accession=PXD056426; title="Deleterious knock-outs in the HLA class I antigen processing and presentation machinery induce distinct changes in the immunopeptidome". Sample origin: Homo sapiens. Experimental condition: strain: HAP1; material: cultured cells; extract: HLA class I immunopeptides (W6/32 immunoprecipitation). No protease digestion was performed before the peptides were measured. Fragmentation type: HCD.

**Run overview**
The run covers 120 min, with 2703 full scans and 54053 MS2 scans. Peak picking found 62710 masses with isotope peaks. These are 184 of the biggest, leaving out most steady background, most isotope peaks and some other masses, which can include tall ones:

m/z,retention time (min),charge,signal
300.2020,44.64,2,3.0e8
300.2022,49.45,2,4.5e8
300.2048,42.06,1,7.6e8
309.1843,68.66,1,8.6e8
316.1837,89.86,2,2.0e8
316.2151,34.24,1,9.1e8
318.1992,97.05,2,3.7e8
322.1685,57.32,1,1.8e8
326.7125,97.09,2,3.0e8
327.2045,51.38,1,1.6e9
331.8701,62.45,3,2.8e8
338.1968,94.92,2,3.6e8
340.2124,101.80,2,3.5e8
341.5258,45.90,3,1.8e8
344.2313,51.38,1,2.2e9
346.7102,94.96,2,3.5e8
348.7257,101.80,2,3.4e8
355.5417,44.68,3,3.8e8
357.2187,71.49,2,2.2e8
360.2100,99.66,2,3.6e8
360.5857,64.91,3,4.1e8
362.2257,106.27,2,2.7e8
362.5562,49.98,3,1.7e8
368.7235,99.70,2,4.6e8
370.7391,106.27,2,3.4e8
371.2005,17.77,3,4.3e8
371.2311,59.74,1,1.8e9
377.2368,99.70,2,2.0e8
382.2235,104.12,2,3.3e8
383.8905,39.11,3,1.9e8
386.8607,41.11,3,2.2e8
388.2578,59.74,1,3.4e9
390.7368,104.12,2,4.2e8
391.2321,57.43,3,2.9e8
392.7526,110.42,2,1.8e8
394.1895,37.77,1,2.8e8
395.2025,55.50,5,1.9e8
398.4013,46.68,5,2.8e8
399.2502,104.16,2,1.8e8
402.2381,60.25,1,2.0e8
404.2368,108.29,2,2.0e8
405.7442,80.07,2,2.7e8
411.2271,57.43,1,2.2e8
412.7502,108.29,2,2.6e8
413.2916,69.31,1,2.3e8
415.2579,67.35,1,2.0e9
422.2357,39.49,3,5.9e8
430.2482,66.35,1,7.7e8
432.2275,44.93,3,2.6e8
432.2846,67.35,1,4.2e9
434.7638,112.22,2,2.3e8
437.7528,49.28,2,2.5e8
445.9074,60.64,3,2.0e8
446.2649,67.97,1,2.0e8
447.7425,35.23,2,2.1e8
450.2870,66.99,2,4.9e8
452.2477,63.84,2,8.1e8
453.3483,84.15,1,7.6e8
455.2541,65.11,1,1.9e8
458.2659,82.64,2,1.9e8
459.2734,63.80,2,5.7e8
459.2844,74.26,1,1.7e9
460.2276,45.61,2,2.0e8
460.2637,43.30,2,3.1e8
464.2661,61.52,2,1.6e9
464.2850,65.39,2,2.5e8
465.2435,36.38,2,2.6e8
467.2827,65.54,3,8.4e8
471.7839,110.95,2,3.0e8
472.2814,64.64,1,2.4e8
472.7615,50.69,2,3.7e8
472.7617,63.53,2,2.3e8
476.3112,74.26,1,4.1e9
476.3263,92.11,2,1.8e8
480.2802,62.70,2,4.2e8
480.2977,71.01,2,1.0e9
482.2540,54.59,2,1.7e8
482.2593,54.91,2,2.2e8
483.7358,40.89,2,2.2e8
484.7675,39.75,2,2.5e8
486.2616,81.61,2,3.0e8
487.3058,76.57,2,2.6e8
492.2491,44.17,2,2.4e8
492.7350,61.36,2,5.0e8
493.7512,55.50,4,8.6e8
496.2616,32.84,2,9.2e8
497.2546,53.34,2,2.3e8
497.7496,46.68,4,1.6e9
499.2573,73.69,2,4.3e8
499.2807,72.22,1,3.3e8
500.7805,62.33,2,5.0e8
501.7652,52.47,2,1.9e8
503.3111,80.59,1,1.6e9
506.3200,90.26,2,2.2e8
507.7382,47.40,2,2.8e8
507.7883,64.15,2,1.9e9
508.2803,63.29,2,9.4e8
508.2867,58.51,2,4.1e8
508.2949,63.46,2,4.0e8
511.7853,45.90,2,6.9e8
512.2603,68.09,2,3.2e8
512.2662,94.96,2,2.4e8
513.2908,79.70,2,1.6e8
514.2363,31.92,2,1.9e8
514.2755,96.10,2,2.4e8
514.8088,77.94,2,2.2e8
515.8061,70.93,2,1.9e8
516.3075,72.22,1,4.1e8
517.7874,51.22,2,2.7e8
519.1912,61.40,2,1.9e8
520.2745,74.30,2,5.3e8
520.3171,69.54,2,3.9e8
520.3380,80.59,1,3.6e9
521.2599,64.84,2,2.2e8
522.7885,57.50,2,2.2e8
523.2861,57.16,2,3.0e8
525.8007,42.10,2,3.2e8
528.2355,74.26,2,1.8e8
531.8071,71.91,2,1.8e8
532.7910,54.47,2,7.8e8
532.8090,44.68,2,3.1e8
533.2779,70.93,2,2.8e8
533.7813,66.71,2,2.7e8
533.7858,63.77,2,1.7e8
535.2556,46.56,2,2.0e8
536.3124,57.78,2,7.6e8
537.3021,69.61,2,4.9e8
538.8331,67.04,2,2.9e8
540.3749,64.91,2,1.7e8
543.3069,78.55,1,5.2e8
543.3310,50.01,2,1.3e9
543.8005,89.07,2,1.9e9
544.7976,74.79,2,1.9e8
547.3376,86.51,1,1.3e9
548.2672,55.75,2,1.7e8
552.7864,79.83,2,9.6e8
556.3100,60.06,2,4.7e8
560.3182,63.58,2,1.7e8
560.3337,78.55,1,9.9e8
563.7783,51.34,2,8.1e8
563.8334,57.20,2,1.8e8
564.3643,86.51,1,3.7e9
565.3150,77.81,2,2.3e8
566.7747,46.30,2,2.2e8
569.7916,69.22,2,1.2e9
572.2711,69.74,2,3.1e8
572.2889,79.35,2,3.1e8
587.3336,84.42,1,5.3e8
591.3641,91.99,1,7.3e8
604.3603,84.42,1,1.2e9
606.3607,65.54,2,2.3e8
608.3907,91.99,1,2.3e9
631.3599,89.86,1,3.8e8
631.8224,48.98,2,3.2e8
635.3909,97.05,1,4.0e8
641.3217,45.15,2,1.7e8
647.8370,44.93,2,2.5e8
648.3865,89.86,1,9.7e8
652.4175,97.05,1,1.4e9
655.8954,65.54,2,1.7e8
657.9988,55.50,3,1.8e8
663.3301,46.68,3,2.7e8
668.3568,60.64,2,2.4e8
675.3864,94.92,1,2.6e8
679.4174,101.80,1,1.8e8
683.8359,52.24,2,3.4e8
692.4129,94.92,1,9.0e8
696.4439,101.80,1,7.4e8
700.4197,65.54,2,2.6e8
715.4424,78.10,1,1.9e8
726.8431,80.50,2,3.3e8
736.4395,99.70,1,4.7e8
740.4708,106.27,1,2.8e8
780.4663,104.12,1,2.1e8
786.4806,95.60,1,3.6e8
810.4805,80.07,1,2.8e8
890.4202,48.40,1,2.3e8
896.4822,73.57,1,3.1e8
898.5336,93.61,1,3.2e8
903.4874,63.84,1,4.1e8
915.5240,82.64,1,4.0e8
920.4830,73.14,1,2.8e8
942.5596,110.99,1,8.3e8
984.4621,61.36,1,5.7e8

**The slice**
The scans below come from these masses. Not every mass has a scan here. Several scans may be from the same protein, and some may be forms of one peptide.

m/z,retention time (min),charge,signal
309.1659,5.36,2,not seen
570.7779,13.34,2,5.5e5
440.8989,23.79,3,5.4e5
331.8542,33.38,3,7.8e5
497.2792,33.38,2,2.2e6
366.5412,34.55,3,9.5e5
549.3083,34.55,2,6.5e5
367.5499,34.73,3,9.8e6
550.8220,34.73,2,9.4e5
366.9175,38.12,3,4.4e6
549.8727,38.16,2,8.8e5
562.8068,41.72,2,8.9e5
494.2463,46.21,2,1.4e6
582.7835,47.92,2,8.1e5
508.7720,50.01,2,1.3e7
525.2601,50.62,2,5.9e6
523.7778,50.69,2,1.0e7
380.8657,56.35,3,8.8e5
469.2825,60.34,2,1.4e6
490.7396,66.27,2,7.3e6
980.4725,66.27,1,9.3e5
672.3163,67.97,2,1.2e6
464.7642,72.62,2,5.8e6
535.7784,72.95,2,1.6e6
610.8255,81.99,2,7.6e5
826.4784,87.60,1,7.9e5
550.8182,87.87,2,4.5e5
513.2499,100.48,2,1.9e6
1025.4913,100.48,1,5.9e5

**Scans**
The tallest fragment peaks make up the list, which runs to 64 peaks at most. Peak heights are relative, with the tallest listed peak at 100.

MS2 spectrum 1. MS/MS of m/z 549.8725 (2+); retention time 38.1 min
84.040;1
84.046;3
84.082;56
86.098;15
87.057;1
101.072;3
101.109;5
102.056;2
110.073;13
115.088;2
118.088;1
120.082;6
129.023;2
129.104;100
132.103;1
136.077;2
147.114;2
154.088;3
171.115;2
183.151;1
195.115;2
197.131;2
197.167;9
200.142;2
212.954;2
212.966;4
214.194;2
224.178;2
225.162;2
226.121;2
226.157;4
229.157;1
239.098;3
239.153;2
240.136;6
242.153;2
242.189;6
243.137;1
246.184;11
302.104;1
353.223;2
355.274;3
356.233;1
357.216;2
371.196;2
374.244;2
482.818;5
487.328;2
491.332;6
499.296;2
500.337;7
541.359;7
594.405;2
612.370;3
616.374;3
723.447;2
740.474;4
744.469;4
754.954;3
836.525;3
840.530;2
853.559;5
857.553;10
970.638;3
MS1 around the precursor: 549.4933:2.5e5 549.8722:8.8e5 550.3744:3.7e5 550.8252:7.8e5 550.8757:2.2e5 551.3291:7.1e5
What each peak is: y1 = 118.088 | y2 = 246.184 | y3 = 374.244 | y4 = 487.328 | y5 = 616.374 | y6 = 744.469 | y7 = 857.553 | y8 = 970.638 | b2 = 242.189 | b3 = 355.274 | b7 = 853.559 | b8++ = 491.332 | y2-NH3 = 229.157 | y3-H2O = 356.233 | y3-NH3 = 357.216 | y7-NH3 = 840.530 | b2-H2O = 224.178 | b2-NH3 = 225.162 | b5-H2O = 594.405 | b7-NH3 = 836.525 | b8-NH3++ = 482.818 | a1 = 101.109 | a2 = 214.194 | parent-NH3++ = 541.359 | internal ELQ = 371.196 | internal KELQ = 499.296 | E-H2O immonium = 84.046 | K-NH3 immonium = 84.082 | L/I immonium = 86.098 | Q immonium = 101.072 | E immonium = 102.056
Candidate peptides:
1. KILKELQKV (0.99)
Source protein: Ankyrin repeat and KH domain-containing protein 1 (ANKHD1, Q8IWZ3)

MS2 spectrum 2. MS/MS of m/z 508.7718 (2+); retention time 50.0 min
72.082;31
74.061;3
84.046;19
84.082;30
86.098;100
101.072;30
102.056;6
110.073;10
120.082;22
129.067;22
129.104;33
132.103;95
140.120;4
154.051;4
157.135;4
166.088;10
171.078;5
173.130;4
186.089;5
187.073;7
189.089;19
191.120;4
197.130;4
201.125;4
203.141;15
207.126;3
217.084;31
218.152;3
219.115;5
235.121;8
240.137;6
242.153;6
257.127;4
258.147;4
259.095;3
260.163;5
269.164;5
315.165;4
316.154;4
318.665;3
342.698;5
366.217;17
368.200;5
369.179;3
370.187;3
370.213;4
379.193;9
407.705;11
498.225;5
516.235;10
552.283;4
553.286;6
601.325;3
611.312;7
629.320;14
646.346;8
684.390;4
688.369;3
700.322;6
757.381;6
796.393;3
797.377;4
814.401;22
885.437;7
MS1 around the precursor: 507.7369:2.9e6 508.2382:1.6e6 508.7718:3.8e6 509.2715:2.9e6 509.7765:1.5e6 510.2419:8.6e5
What each peak is: y1 = 132.103 | y2 = 203.141 | y3 = 260.163 | b2 = 258.147 | b4 = 516.235 | b5 = 629.320 | b5++ = 315.165 | b6 = 757.381 | b6++ = 379.193 | b7 = 814.401 | b7++ = 407.705 | b8 = 885.437 | y3-H2O = 242.153 | y4-H2O = 370.213 | b2-H2O = 240.137 | b3-H2O = 369.179 | b4-H2O = 498.225 | b5-H2O = 611.312 | b6-H2O++ = 370.187 | b7-H2O = 796.393 | b7-NH3 = 797.377 | a5 = 601.325 | internal GA = 129.067 | internal QG = 186.089 | internal QGA = 257.127 | internal EE = 259.095 | E-H2O immonium = 84.046 | K-NH3 immonium = 84.082 | L/I immonium = 86.098 | Q immonium = 101.072 | E immonium = 102.056
Candidate peptides:
1. KEEELQGAL (0.99)
Source protein: Myosin-10 (MYH10, P35580)

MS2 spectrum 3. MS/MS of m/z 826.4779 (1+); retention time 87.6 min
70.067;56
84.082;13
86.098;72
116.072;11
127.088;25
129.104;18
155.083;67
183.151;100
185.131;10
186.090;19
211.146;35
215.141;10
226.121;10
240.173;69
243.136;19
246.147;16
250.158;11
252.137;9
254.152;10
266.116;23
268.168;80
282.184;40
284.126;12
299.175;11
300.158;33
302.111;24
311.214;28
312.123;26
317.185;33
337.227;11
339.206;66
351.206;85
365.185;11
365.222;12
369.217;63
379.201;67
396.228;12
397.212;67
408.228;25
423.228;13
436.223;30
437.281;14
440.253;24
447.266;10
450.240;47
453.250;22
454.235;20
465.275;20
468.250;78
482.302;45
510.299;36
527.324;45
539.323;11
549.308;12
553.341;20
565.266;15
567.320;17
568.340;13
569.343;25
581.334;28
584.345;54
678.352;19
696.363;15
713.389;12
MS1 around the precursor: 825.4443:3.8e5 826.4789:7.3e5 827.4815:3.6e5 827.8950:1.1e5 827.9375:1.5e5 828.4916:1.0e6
What each peak is: y2 = 246.147 | y3 = 317.185 | y5 = 527.324 | y6 = 584.345 | y7 = 713.389 | b2 = 243.136 | b3 = 300.158 | b4 = 397.212 | b5 = 510.299 | b6 = 581.334 | y3-H2O = 299.175 | y6-NH3 = 567.320 | y7-NH3 = 696.363 | b4-H2O = 379.201 | b7-NH3 = 678.352 | a2 = 215.141 | a4 = 369.217 | a5 = 482.302 | a6 = 553.341 | internal EGP-H2O = 266.116 | internal GPI = 268.168 | internal PIA = 282.184 | internal EGP = 284.126 | internal GPIA = 339.206 | internal PIAN = 396.228 | P immonium = 70.067 | L/I immonium = 86.098
Candidate peptides:
1. IEGPIANL (0.98)
Source protein: Cilia- and flagella-associated protein 36 (CFAP36, Q96G28)

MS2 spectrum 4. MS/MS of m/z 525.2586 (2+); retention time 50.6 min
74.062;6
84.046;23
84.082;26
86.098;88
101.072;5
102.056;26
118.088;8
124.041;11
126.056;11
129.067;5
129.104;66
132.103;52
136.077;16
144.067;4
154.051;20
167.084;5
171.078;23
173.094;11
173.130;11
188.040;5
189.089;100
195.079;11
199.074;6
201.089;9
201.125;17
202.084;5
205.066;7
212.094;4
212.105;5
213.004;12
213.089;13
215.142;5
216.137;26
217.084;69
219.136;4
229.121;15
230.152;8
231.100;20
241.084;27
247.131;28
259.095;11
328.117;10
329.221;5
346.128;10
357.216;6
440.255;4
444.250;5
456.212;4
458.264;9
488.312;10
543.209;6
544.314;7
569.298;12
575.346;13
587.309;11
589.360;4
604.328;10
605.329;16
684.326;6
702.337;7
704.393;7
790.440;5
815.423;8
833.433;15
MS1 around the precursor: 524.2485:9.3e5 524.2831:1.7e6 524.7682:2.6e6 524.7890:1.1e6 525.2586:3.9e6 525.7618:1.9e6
What each peak is: y1 = 132.103 | y2 = 247.131 | y4 = 488.312 | y5 = 575.346 | y6 = 704.393 | y7 = 833.433 | b2 = 217.084 | b3 = 346.128 | y2-H2O = 229.121 | y7-H2O = 815.423 | b2-H2O = 199.074 | b3-H2O = 328.117 | a2 = 189.089 | internal SK = 216.137 | internal EE-CO = 231.100 | internal EE-H2O = 241.084 | internal EE = 259.095 | internal SKI = 329.221 | internal KID = 357.216 | internal SKID = 444.250 | internal ESKI = 458.264 | E-H2O immonium = 84.046 | K-NH3 immonium = 84.082 | L/I immonium = 86.098 | E immonium = 102.056
Candidate peptides:
1. SEEESKIDL (0.99)
Source protein: Tyrosine--tRNA ligase, cytoplasmic (YARS1, P54577)

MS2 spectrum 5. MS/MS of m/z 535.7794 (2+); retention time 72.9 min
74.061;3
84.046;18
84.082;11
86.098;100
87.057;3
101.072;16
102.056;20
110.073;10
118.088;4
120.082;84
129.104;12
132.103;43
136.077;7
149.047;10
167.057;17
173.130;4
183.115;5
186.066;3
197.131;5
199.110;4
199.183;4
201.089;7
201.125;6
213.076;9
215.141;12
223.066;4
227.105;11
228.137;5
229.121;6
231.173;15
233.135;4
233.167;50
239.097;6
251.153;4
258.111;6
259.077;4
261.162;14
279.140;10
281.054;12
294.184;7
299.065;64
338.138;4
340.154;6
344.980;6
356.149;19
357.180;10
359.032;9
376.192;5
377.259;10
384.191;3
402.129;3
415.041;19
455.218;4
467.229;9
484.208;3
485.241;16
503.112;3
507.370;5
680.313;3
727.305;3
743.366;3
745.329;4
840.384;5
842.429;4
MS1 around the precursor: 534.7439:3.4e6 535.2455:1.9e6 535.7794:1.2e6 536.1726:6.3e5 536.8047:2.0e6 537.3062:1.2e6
What each peak is: y1 = 132.103 | y2 = 231.173 | b2 = 258.111 | b3 = 357.180 | b4 = 485.241 | b7 = 840.384 | b3-NH3 = 340.154 | b4-H2O = 467.229 | a1 = 101.072 | internal PEE-H2O = 338.138 | internal PEE = 356.149 | internal PEEV = 455.218 | internal QPEE = 484.208 | E-H2O immonium = 84.046 | L/I immonium = 86.098 | E immonium = 102.056
Candidate peptides:
1. QEVQPEEVL (0.99)
Source protein: GTPase-activating protein and VPS9 domain-containing protein 1 (GAPVD1, Q14C86)

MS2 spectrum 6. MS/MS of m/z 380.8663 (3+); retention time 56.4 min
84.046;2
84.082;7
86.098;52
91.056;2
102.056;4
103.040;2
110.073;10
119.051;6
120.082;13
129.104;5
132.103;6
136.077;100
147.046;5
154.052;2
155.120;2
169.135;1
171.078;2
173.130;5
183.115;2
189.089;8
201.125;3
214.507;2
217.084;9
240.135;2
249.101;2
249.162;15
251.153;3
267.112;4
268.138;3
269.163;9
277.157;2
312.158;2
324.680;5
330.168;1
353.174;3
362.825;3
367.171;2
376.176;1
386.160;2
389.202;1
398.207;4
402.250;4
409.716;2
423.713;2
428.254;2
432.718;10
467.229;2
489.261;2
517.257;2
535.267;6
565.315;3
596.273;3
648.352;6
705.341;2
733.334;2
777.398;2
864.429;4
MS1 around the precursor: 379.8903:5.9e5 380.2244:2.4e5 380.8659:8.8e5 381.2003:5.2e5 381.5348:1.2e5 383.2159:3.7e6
What each peak is: y1 = 132.103 | y2 = 269.163 | y3 = 398.207 | y4 = 535.267 | y4++ = 268.138 | y5 = 648.352 | y5++ = 324.680 | y6 = 777.398 | y6++ = 389.202 | y7 = 864.429 | y7++ = 432.718 | y8++ = 489.261 | b2 = 277.157 | y2-H2O = 251.153 | y4-H2O = 517.257 | y7-H2O++ = 423.713 | a2 = 249.162 | internal LS-CO = 173.130 | internal LS-H2O = 183.115 | internal SE-CO = 189.089 | internal LS = 201.125 | internal SE = 217.084 | internal HE-H2O = 249.101 | internal HE = 267.112 | internal LSE-H2O = 312.158 | internal LSE = 330.168 | internal SELH = 467.229 | E-H2O immonium = 84.046 | L/I immonium = 86.098 | E immonium = 102.056 | H immonium = 110.073 | Y immonium = 136.077
Candidate peptides:
1. YLSELHEHL (0.99)
Source protein: Rho GTPase-activating protein 8 (ARHGAP8, P85298)

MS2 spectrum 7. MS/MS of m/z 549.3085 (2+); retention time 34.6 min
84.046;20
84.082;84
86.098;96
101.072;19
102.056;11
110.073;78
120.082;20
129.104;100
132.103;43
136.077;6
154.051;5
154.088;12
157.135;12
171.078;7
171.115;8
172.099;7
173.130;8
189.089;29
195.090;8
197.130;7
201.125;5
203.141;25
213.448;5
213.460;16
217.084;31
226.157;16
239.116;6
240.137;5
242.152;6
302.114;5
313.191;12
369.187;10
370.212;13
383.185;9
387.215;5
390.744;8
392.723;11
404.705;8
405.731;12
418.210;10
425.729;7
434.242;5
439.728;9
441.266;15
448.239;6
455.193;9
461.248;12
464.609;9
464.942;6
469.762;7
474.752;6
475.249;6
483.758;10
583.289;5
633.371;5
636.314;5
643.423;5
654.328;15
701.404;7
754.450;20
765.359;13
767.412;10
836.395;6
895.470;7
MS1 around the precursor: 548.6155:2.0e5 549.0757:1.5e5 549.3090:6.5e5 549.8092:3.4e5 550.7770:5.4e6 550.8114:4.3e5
What each peak is: y1 = 132.103 | y2 = 203.141 | y6 = 643.423 | y7++ = 390.744 | y8++ = 441.266 | b2 = 217.084 | b4 = 455.193 | b5 = 583.289 | b6 = 654.328 | b7 = 767.412 | b8 = 895.470 | b8++ = 448.239 | b9++ = 483.758 | y3-H2O = 313.191 | b6-H2O = 636.314 | b8-NH3++ = 439.728 | b9-H2O++ = 474.752 | b9-NH3++ = 475.249 | a2 = 189.089 | internal TH = 239.116 | internal IQ = 242.152 | E-H2O immonium = 84.046 | K-NH3 immonium = 84.082 | L/I immonium = 86.098 | Q immonium = 101.072 | E immonium = 102.056 | H immonium = 110.073
Candidate peptides:
1. SETHKAIQAL (0.99)
Source protein: Poly(U)-binding-splicing factor PUF60 (PUF60, Q9UHX1)

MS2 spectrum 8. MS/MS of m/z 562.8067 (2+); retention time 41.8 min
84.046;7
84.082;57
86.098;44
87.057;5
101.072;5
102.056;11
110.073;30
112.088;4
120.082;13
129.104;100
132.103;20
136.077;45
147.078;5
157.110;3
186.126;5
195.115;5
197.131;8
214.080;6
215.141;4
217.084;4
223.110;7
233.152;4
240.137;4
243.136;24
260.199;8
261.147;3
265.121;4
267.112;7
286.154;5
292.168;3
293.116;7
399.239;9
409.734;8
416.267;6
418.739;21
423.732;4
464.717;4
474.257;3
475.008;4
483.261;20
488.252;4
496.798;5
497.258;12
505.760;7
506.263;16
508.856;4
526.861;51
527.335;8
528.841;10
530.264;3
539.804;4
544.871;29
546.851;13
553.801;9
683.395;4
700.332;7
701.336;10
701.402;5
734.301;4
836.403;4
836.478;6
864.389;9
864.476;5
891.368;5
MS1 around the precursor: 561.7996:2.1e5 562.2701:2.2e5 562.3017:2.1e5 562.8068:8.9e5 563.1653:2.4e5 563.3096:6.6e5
What each peak is: y1 = 132.103 | y2 = 261.147 | b2 = 286.154 | b3 = 399.239 | b4 = 527.335 | b6 = 701.402 | b8++ = 497.258 | y2-H2O = 243.136 | b6-H2O = 683.395 | b7-H2O++ = 423.732 | b8-H2O++ = 488.252 | parent-H2O++ = 553.801 | E-H2O immonium = 84.046 | K-NH3 immonium = 84.082 | L/I immonium = 86.098 | E immonium = 102.056 | R-NH3 immonium = 112.088 | Y immonium = 136.077
Candidate peptides:
1. RELKSSYEL (0.99)
Source protein: Protocadherin-18 (PCDH18, Q9HCL0)

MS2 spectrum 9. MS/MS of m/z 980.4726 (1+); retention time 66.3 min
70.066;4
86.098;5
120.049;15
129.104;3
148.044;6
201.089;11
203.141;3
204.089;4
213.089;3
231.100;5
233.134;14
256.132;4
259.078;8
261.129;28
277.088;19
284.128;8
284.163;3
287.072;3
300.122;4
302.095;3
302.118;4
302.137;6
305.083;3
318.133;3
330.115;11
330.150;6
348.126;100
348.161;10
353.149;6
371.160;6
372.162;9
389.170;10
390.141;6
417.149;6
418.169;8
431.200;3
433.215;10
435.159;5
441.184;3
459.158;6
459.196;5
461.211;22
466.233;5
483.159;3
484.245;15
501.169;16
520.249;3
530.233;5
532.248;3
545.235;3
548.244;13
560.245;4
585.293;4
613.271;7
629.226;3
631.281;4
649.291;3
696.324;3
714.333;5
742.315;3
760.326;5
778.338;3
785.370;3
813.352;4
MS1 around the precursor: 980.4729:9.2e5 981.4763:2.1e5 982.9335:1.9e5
What each peak is: y2 = 203.141 | b2 = 201.089 | b3 = 348.126 | b4 = 461.211 | b5 = 548.244 | b6 = 649.291 | b7 = 778.338 | b3-CH4SO = 284.128 | b5-CH4SO = 484.245 | b5-H2O = 530.233 | b6-CH4SO = 585.293 | b6-H2O = 631.281 | b7-CH4SO = 714.333 | b7-H2O = 760.326 | b8-CH4SO = 785.370 | a4 = 433.215 | a5 = 520.249 | internal STE-H2O = 300.122 | internal TEA = 302.137 | internal STE = 318.133 | internal M[Oxidation]LS-H2O = 330.150 | internal M[Oxidation]LS = 348.161 | internal STEA = 389.170 | L/I immonium = 86.098
Candidate peptides:
1. AEM[Oxidation]LSTEAL (0.99)
Source protein: RNA polymerase II-associated protein 1 (RPAP1, Q9BWH6)

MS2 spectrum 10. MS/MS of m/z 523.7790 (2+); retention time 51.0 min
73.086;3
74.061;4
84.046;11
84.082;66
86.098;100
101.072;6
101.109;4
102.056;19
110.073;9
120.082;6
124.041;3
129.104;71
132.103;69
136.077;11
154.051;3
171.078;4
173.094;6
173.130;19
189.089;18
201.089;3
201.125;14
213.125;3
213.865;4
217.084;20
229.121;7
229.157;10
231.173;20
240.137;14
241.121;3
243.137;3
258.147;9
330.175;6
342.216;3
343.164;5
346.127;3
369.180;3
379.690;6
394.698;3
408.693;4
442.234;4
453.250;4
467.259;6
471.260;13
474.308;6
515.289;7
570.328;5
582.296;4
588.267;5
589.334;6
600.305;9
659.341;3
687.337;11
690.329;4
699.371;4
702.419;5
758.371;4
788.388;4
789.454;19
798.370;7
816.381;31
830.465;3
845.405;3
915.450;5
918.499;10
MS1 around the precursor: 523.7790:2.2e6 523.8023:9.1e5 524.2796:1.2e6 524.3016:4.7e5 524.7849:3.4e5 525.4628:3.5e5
What each peak is: y1 = 132.103 | y2 = 231.173 | y8 = 830.465 | b2 = 217.084 | b3 = 346.127 | b6 = 588.267 | b7 = 687.337 | b8 = 816.381 | b8++ = 408.693 | b9 = 915.450 | b8-H2O = 798.370 | a2 = 189.089 | a7 = 659.341 | a8 = 788.388 | internal VE-CO = 201.125 | internal VE = 229.121 | internal KGGV = 342.216 | internal GGVE = 343.164 | E-H2O immonium = 84.046 | K-NH3 immonium = 84.082 | L/I immonium = 86.098 | K immonium = 101.109 | E immonium = 102.056
Candidate peptides:
1. SEEKGGVEVL (0.99)
Source protein: RNA N(6)-adenosine-methyltransferase METTL16 (METTL16, Q86W50)
Looks chimeric with: KESLDVSRL/2 at m/z 523.80, with b2 = 258.147 | y4 = 474.308 | y5 = 589.334 | y6 = 702.419 | y7 = 789.454 | y8 = 918.499

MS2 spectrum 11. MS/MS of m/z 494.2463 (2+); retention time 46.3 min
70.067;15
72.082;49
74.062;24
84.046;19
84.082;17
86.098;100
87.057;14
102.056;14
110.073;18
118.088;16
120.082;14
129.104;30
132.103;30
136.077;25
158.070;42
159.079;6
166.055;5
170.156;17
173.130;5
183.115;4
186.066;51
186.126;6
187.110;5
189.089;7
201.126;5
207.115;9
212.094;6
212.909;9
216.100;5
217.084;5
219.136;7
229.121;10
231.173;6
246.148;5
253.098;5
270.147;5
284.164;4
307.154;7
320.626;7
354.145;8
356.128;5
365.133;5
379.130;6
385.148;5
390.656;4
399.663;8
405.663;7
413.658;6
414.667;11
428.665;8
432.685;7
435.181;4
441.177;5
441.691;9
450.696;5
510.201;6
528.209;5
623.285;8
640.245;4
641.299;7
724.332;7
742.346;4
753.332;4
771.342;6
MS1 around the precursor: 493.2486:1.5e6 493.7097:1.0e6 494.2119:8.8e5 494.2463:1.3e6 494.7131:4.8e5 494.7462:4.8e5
What each peak is: y1 = 132.103 | y2 = 246.148 | b2 = 217.084 | b3 = 354.145 | b4 = 441.177 | b5 = 528.209 | b6 = 641.299 | b7 = 742.346 | y2-NH3 = 229.121 | b5-H2O = 510.201 | b6-H2O = 623.285 | b7-H2O = 724.332 | a2 = 189.089 | T immonium = 74.062 | E-H2O immonium = 84.046 | L/I immonium = 86.098 | N immonium = 87.057 | E immonium = 102.056 | H immonium = 110.073
Candidate peptides:
1. SEHSSLTNL (0.99)
Source protein: Cytosolic carboxypeptidase-like protein 5 (AGBL5, Q8NDL9)

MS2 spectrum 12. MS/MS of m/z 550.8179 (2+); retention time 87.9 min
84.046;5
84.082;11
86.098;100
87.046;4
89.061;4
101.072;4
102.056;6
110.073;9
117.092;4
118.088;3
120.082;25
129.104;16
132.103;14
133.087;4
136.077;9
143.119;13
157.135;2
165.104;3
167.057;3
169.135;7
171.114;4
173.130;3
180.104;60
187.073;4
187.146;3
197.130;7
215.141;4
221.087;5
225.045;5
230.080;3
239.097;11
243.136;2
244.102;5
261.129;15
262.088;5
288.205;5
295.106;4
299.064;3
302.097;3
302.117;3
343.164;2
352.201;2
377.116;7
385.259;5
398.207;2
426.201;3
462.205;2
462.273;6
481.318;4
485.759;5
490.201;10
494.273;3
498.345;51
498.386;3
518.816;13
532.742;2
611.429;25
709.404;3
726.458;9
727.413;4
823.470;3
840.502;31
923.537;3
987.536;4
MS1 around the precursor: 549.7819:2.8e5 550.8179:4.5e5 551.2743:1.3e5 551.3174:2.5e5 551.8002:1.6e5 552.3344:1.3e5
What each peak is: y1 = 132.103 | y2 = 288.205 | y4 = 498.345 | y5 = 611.429 | y6 = 726.458 | y7 = 840.502 | y8 = 987.536 | y8++ = 494.273 | b2 = 261.129 | b4 = 490.201 | y4-NH3 = 481.318 | y7-NH3 = 823.470 | y8-CH4SO = 923.537 | y8-CH4SO++ = 462.273 | y8-NH3++ = 485.759 | b2-CH4SO = 197.130 | b4-CH4SO = 426.201 | a4 = 462.205 | parent-CH4SO++ = 518.816 | internal ND = 230.080 | internal M[Oxidation]N = 262.088 | internal NDI = 343.164 | internal M[Oxidation]ND = 377.116 | L/I immonium = 86.098
Candidate peptides:
1. IM[Oxidation]NDIPIRL (0.99)
Source protein: mRNA (2'-O-methyladenosine-N(6)-)-methyltransferase (PCIF1, Q9H4Z3)

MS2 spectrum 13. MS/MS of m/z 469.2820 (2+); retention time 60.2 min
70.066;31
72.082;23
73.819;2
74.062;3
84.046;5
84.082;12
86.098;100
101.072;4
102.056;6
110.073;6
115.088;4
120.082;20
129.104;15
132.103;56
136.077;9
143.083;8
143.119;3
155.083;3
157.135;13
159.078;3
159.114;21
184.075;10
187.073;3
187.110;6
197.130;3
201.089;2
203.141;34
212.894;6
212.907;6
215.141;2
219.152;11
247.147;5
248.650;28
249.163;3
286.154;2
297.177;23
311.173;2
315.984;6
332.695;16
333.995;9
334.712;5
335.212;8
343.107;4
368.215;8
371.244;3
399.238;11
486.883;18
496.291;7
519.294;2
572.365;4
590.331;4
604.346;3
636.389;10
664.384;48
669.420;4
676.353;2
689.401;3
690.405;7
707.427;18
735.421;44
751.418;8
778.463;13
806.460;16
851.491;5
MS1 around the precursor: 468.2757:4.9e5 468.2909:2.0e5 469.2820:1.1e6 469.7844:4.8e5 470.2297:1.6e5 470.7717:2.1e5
What each peak is: y1 = 132.103 | y2 = 203.141 | b2 = 286.154 | b3 = 399.238 | b4 = 496.291 | b4++ = 248.650 | b5++ = 297.177 | b6 = 664.384 | b6++ = 332.695 | b7 = 735.421 | b7++ = 368.215 | b8 = 806.460 | a3 = 371.244 | a6 = 636.389 | a7 = 707.427 | a8 = 778.463 | internal AA-CO = 115.088 | internal AA = 143.083 | internal PAAA = 311.173 | P immonium = 70.066 | E-H2O immonium = 84.046 | L/I immonium = 86.098 | E immonium = 102.056
Candidate peptides:
1. RELPPAAAI (0.99)
Source protein: GTPase-activating protein and VPS9 domain-containing protein 1 (GAPVD1, Q14C86)

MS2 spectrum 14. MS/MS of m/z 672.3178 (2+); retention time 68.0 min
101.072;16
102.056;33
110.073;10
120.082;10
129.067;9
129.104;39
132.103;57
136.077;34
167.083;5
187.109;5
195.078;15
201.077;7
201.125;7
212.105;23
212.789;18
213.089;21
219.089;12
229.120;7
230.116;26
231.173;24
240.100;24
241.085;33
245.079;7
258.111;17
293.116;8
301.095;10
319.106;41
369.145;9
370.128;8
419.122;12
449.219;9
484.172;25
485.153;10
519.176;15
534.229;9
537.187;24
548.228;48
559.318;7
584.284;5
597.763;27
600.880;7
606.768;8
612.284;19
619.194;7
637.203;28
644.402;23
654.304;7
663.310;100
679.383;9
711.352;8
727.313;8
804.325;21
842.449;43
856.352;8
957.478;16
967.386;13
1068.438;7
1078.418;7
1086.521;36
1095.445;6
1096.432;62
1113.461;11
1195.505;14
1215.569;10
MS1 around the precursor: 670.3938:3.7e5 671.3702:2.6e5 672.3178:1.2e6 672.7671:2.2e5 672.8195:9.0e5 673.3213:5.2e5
What each peak is: y1 = 132.103 | y2 = 231.173 | y5 = 679.383 | y6 = 842.449 | y7 = 957.478 | y8 = 1086.521 | y9 = 1215.569 | b2 = 258.111 | b8 = 1113.461 | b9++ = 606.768 | b2-H2O = 240.100 | b2-NH3 = 241.085 | b3-H2O = 369.145 | b3-NH3 = 370.128 | b4-H2O = 484.172 | b4-NH3 = 485.153 | b6-NH3 = 804.325 | b7-NH3 = 967.386 | b8-H2O = 1095.445 | b8-NH3 = 1096.432 | b8-H2O++ = 548.228 | b9-NH3 = 1195.505 | b9-H2O++ = 597.763 | a1 = 101.072 | a2 = 230.116 | parent-H2O++ = 663.310 | internal EV-CO = 201.125 | internal EV = 229.120 | internal ED = 245.079 | internal YE = 293.116 | internal RYE = 449.219 | internal EEDY = 537.187 | internal YRYE = 612.284 | E immonium = 102.056 | Y immonium = 136.077
Candidate peptides:
1. QEEDYRYEVL (0.99)
Source protein: E3 ubiquitin-protein ligase ARIH1 (ARIH1, Q9Y4X5)

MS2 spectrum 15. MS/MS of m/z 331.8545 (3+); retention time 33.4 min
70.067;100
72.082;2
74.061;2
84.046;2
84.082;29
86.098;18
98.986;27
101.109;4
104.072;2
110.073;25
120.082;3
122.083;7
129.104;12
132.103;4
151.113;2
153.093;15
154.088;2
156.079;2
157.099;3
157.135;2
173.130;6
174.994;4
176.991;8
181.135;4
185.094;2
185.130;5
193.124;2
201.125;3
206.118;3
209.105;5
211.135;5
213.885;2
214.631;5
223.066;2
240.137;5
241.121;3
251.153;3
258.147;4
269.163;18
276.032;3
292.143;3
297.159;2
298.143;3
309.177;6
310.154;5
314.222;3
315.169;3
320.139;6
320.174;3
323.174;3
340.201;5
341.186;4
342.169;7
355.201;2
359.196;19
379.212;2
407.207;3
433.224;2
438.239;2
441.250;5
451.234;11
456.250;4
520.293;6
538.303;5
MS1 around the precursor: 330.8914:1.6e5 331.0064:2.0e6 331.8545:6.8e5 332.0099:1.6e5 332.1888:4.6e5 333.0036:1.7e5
What each peak is: y1 = 132.103 | y2 = 269.163 | y3 = 340.201 | y4 = 441.250 | y5 = 538.303 | y8++ = 433.224 | b2 = 258.147 | b3 = 359.196 | b4 = 456.250 | y2-H2O = 251.153 | y5-H2O = 520.293 | y6-H2O++ = 309.177 | b2-H2O = 240.137 | b2-NH3 = 241.121 | b3-H2O = 341.186 | b3-NH3 = 342.169 | b4-H2O = 438.239 | a1 = 101.109 | internal AH = 209.105 | internal TAH-H2O = 292.143 | internal TAH = 310.154 | internal PTAH = 407.207 | P immonium = 70.067 | T immonium = 74.061 | E-H2O immonium = 84.046 | K-NH3 immonium = 84.082 | L/I immonium = 86.098 | H immonium = 110.073
Candidate peptides:
1. KETPPTAHL (0.99)
Source protein: Ankyrin repeat and KH domain-containing protein 1 (ANKHD1, Q8IWZ3)

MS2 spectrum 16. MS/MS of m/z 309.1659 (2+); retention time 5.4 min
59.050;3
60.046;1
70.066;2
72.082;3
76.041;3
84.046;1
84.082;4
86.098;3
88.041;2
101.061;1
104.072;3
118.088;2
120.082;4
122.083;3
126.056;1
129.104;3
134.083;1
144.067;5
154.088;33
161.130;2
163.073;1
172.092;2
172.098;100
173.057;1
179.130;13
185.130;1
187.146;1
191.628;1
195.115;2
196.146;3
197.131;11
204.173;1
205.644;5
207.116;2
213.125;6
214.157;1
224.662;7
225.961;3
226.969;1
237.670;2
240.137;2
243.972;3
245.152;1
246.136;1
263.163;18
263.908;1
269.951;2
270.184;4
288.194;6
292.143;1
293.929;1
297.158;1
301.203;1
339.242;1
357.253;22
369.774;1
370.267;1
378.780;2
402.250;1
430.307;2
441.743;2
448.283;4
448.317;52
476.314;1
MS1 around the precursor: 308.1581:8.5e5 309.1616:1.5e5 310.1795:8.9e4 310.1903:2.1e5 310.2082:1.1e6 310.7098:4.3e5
What each peak is: none made
Candidate peptides: not identified

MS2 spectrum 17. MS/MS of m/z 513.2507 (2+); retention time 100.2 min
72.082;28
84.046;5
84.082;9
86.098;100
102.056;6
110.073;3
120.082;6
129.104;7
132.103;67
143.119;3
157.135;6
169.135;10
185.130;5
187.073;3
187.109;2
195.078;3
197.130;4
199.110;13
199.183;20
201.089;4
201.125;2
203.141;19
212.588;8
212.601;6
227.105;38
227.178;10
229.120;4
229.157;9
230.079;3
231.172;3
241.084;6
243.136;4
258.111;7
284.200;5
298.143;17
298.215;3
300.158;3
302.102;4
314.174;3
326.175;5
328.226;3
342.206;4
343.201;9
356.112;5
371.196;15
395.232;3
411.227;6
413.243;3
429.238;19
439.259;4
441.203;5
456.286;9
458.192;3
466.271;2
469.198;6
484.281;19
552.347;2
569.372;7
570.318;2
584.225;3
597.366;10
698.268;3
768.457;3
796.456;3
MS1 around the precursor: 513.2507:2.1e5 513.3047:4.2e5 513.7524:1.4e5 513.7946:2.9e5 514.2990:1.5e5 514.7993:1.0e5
What each peak is: y1 = 132.103 | y2 = 231.172 | y3 = 328.226 | b2 = 241.084 | b3 = 356.112 | b4 = 469.198 | b5 = 584.225 | b6 = 698.268 | a1 = 84.046 | a4 = 441.203 | internal DLDN = 458.192 | V immonium = 72.082 | L/I immonium = 86.098 | E immonium = 102.056
Candidate peptides:
1. [Gln->pyro-Glu]-QEDLDNPVL (0.99)
Source protein: Ankyrin repeat and KH domain-containing protein 1 (ANKHD1, Q8IWZ3)

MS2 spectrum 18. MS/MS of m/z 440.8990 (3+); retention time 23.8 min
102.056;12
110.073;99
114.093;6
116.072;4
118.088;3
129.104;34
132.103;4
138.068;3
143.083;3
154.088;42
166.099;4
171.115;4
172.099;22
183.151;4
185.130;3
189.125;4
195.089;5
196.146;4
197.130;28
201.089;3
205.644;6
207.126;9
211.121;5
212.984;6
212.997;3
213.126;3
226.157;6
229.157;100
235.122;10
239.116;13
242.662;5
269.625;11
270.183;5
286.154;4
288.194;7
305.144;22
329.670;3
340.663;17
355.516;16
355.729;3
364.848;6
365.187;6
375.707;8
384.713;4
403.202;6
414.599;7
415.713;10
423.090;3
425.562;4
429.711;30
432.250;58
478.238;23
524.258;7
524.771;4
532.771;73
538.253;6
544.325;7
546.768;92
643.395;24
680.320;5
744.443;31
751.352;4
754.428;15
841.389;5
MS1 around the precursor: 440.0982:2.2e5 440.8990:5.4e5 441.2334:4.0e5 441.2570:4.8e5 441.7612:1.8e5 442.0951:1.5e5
What each peak is: y1 = 132.103 | y2 = 229.157 | b2 = 286.154 | b5++ = 329.670 | b6++ = 365.187 | b7++ = 429.711 | b8++ = 478.238 | b9++ = 546.768 | y1-H2O = 114.093 | b7-NH3 = 841.389 | b9-NH3++ = 538.253 | E immonium = 102.056 | H immonium = 110.073
Candidate peptides:
1. RESREAEPHPL (0.99)
Source protein: Protein arginine N-methyltransferase 7 (PRMT7, Q9NVM4)

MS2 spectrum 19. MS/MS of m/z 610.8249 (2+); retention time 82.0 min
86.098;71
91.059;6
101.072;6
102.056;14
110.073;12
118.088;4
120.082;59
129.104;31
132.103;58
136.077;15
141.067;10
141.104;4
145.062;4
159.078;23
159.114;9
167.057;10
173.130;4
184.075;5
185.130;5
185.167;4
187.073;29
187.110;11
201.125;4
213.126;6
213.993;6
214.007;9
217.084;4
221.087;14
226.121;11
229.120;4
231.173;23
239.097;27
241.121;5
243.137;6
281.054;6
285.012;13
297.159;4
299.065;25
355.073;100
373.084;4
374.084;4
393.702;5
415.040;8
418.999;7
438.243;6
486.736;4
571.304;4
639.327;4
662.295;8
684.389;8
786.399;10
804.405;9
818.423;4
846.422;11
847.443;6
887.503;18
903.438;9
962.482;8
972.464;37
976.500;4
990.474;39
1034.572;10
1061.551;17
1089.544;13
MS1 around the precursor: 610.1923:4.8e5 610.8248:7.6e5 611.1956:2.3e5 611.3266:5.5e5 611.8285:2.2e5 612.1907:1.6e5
What each peak is: y1 = 132.103 | y2 = 231.173 | y9 = 887.503 | y10 = 1034.572 | b2 = 187.073 | b6 = 662.295 | b8 = 846.422 | b9 = 903.438 | b10 = 990.474 | b11 = 1089.544 | b10-H2O = 972.464 | b10-H2O++ = 486.736 | a2 = 159.078 | a8 = 818.423 | a10 = 962.482 | a11 = 1061.551 | internal GS = 145.062 | internal SV-CO = 159.114 | internal LA = 185.130 | internal SV = 187.110 | L/I immonium = 86.098 | E immonium = 102.056 | F immonium = 120.082
Candidate peptides:
1. GEFGDRLAGSVL (0.99)
Source protein: RNA polymerase II-associated protein 1 (RPAP1, Q9BWH6)

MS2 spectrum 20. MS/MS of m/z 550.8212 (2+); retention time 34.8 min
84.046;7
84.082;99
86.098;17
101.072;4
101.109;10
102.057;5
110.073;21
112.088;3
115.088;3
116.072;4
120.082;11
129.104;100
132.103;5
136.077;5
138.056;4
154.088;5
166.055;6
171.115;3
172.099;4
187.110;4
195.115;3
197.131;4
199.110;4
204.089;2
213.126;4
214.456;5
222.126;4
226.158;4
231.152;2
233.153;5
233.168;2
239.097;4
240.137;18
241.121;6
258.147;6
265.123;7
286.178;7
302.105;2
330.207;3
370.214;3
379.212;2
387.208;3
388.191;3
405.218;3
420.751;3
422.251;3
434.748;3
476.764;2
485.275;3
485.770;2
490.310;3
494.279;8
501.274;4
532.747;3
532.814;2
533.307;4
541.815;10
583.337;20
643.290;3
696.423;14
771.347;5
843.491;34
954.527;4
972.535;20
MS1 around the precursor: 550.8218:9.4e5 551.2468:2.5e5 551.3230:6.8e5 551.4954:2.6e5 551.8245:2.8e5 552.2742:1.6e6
What each peak is: y1 = 132.103 | y2 = 233.153 | y3 = 370.214 | y5 = 583.337 | y6 = 696.423 | y7 = 843.491 | y7++ = 422.251 | y8 = 972.535 | b2 = 258.147 | b3 = 405.218 | b7++ = 434.748 | b8++ = 485.275 | y8-H2O = 954.527 | b2-H2O = 240.137 | b2-NH3 = 241.121 | b3-H2O = 387.208 | b3-NH3 = 388.191 | b4-NH3 = 501.274 | b8-NH3++ = 476.764 | a1 = 101.109 | parent-H2O++ = 541.815 | E-H2O immonium = 84.046 | K-NH3 immonium = 84.082 | L/I immonium = 86.098 | E immonium = 102.057 | H immonium = 110.073 | R-NH3 immonium = 112.088 | F immonium = 120.082 | b8++ isotope = 485.770
Candidate peptides:
1. KEFIGRHTL (0.99)
Source protein: Zinc finger protein 445 (ZNF445, P59923)

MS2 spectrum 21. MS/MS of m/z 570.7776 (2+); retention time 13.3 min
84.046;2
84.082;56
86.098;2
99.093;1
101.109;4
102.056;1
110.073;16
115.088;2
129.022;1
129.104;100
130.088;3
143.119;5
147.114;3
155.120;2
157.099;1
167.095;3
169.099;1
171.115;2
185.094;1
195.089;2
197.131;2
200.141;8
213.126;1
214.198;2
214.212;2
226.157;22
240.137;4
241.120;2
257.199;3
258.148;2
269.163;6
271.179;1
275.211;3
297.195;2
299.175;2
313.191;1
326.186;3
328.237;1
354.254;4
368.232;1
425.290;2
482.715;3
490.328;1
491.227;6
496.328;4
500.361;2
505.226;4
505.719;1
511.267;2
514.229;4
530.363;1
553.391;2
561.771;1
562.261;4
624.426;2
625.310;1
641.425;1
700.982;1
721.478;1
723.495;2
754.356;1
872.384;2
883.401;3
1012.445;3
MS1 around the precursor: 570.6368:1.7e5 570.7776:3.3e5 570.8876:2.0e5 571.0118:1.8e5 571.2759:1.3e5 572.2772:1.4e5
What each peak is: y2 = 269.163 | y3 = 326.186 | y5 = 511.267 | y6 = 625.310 | y7 = 754.356 | y8 = 883.401 | y9 = 1012.445 | b2 = 258.148 | b8 = 872.384 | b9++ = 505.226 | b2-H2O = 240.137 | b2-NH3 = 241.120 | a1 = 101.109 | parent-H2O++ = 561.771 | parent-NH3++ = 562.261 | E-H2O immonium = 84.046 | K-NH3 immonium = 84.082 | L/I immonium = 86.098 | E immonium = 102.056 | H immonium = 110.073 | b9++ isotope = 505.719
Candidate peptides:
1. KEEENGQGHL (0.90)
Source protein: Phosphorylated adapter RNA export protein (PHAX, Q9H814)

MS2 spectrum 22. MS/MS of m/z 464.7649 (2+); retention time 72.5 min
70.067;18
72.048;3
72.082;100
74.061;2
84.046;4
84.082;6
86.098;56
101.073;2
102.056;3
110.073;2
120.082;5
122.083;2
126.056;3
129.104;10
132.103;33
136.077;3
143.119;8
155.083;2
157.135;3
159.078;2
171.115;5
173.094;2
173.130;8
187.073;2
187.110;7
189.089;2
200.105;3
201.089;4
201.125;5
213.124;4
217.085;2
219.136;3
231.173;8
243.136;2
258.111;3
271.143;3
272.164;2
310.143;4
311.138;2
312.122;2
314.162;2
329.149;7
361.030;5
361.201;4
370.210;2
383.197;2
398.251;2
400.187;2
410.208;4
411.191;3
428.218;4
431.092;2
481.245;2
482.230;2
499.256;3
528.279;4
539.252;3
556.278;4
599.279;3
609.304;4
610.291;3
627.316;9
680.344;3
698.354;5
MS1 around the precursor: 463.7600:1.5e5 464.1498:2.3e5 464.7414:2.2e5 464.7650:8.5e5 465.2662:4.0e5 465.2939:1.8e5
What each peak is: y1 = 132.103 | y2 = 231.173 | b2 = 258.111 | b3 = 329.149 | b4 = 428.218 | b5 = 499.256 | b6 = 556.278 | b7 = 627.316 | b8 = 698.354 | b3-H2O = 311.138 | b3-NH3 = 312.122 | b4-H2O = 410.208 | b4-NH3 = 411.191 | b5-H2O = 481.245 | b5-NH3 = 482.230 | b6-NH3 = 539.252 | b7-H2O = 609.304 | b7-NH3 = 610.291 | b8-H2O = 680.344 | a1 = 101.073 | a6 = 528.279 | internal AV-CO = 143.119 | internal AV = 171.115 | internal EA-CO = 173.094 | internal AGA = 200.105 | internal EA = 201.089 | internal AGAA = 271.143 | V immonium = 72.082 | E-H2O immonium = 84.046 | L/I immonium = 86.098 | E immonium = 102.056
Candidate peptides:
1. QEAVAGAAVL (0.99)
Source protein: Poly(U)-binding-splicing factor PUF60 (PUF60, Q9UHX1)

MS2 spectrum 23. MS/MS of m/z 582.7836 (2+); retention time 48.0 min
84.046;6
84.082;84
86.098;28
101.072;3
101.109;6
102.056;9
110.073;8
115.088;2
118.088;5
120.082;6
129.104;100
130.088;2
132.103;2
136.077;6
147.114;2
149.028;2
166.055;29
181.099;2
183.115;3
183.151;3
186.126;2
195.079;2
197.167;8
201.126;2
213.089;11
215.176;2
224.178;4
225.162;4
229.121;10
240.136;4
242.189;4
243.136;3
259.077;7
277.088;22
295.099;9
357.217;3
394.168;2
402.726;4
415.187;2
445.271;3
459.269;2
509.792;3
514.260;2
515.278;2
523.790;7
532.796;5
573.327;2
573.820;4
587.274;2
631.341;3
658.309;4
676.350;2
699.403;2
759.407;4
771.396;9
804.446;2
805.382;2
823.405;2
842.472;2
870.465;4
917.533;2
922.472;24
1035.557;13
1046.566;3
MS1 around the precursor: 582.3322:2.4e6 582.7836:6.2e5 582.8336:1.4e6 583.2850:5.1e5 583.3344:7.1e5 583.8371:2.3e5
What each peak is: y1 = 166.055 | y2 = 295.099 | y3 = 394.168 | b3 = 357.217 | b5 = 587.274 | b6 = 658.309 | b7 = 771.396 | b8 = 870.465 | y2-H2O = 277.088 | b2-H2O = 240.136 | a1 = 101.109 | a8 = 842.472 | internal DDAL = 415.187 | E-H2O immonium = 84.046 | K-NH3 immonium = 84.082 | L/I immonium = 86.098 | E immonium = 102.056
Candidate peptides:
1. KEVDDALVEM[Oxidation] (0.99)
Source protein: RNA N(6)-adenosine-methyltransferase METTL16 (METTL16, Q86W50)
Looks chimeric with: KLYQRDLEV/2 at m/z 582.33, with y1 = 118.088 | b2 = 242.189 | y5 = 631.341 | y6 = 759.407 | b6 = 804.446 | b7 = 917.533 | y7 = 922.472 | y8 = 1035.557 | b8 = 1046.566

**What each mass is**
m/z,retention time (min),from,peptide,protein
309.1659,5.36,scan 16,unknown,-
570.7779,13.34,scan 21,KEEENGQGHL,PHAX
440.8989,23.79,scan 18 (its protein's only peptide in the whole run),RESREAEPHPL,PRMT7 (rests on one peptide)
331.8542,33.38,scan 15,KETPPTAHL,ANKHD1
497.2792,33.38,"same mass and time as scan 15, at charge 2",KETPPTAHL,ANKHD1
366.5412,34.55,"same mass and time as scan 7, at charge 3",SETHKAIQAL,PUF60
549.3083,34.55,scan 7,SETHKAIQAL,PUF60
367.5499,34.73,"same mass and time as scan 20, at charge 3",KEFIGRHTL,ZNF445
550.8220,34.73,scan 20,KEFIGRHTL,ZNF445
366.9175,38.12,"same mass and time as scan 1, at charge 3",KILKELQKV,ANKHD1
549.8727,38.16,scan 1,KILKELQKV,ANKHD1
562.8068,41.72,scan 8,RELKSSYEL,PCDH18
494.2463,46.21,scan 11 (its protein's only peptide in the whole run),SEHSSLTNL,AGBL5 (rests on one peptide)
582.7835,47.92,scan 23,KEVDDALVEM[Oxidation],METTL16
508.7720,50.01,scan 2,KEEELQGAL,MYH10
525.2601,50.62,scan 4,SEEESKIDL,YARS1
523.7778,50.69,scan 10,SEEKGGVEVL,METTL16
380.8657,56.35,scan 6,YLSELHEHL,ARHGAP8
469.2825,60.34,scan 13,RELPPAAAI,GAPVD1
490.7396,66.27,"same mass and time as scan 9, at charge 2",AEM[Oxidation]LSTEAL,RPAP1
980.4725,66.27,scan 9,AEM[Oxidation]LSTEAL,RPAP1
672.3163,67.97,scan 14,QEEDYRYEVL,ARIH1
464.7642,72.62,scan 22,QEAVAGAAVL,PUF60
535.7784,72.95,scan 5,QEVQPEEVL,GAPVD1
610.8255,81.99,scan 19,GEFGDRLAGSVL,RPAP1
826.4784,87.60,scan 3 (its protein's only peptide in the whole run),IEGPIANL,CFAP36 (rests on one peptide)
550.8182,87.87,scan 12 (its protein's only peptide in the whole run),IM[Oxidation]NDIPIRL,PCIF1 (rests on one peptide)
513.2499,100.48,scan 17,[Gln->pyro-Glu]-QEDLDNPVL,ANKHD1
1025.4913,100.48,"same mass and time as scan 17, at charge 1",[Gln->pyro-Glu]-QEDLDNPVL,ANKHD1

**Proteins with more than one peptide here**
- Scans 1, 15 and 17: 3 peptides of Ankyrin repeat and KH domain-containing protein 1 (ANKHD1, Q8IWZ3). These scans cover residues 110-118, 833-841 and 1551-1559 of its 2542 residues.
- Scans 5 and 13: 2 peptides of GTPase-activating protein and VPS9 domain-containing protein 1 (GAPVD1, Q14C86). These scans cover residues 507-515 and 927-935 of its 1478 residues.
- Scans 7 and 22: 2 peptides of Poly(U)-binding-splicing factor PUF60 (PUF60, Q9UHX1). These scans cover residues 336-345 and 523-532 of its 559 residues.
- Scans 9 and 19: 2 peptides of RNA polymerase II-associated protein 1 (RPAP1, Q9BWH6). These scans cover residues 424-435 and 667-675 of its 1393 residues.
- Scans 10 and 23: 2 peptides of RNA N(6)-adenosine-methyltransferase METTL16 (METTL16, Q86W50). These scans cover residues 468-477 and 524-533 of its 562 residues.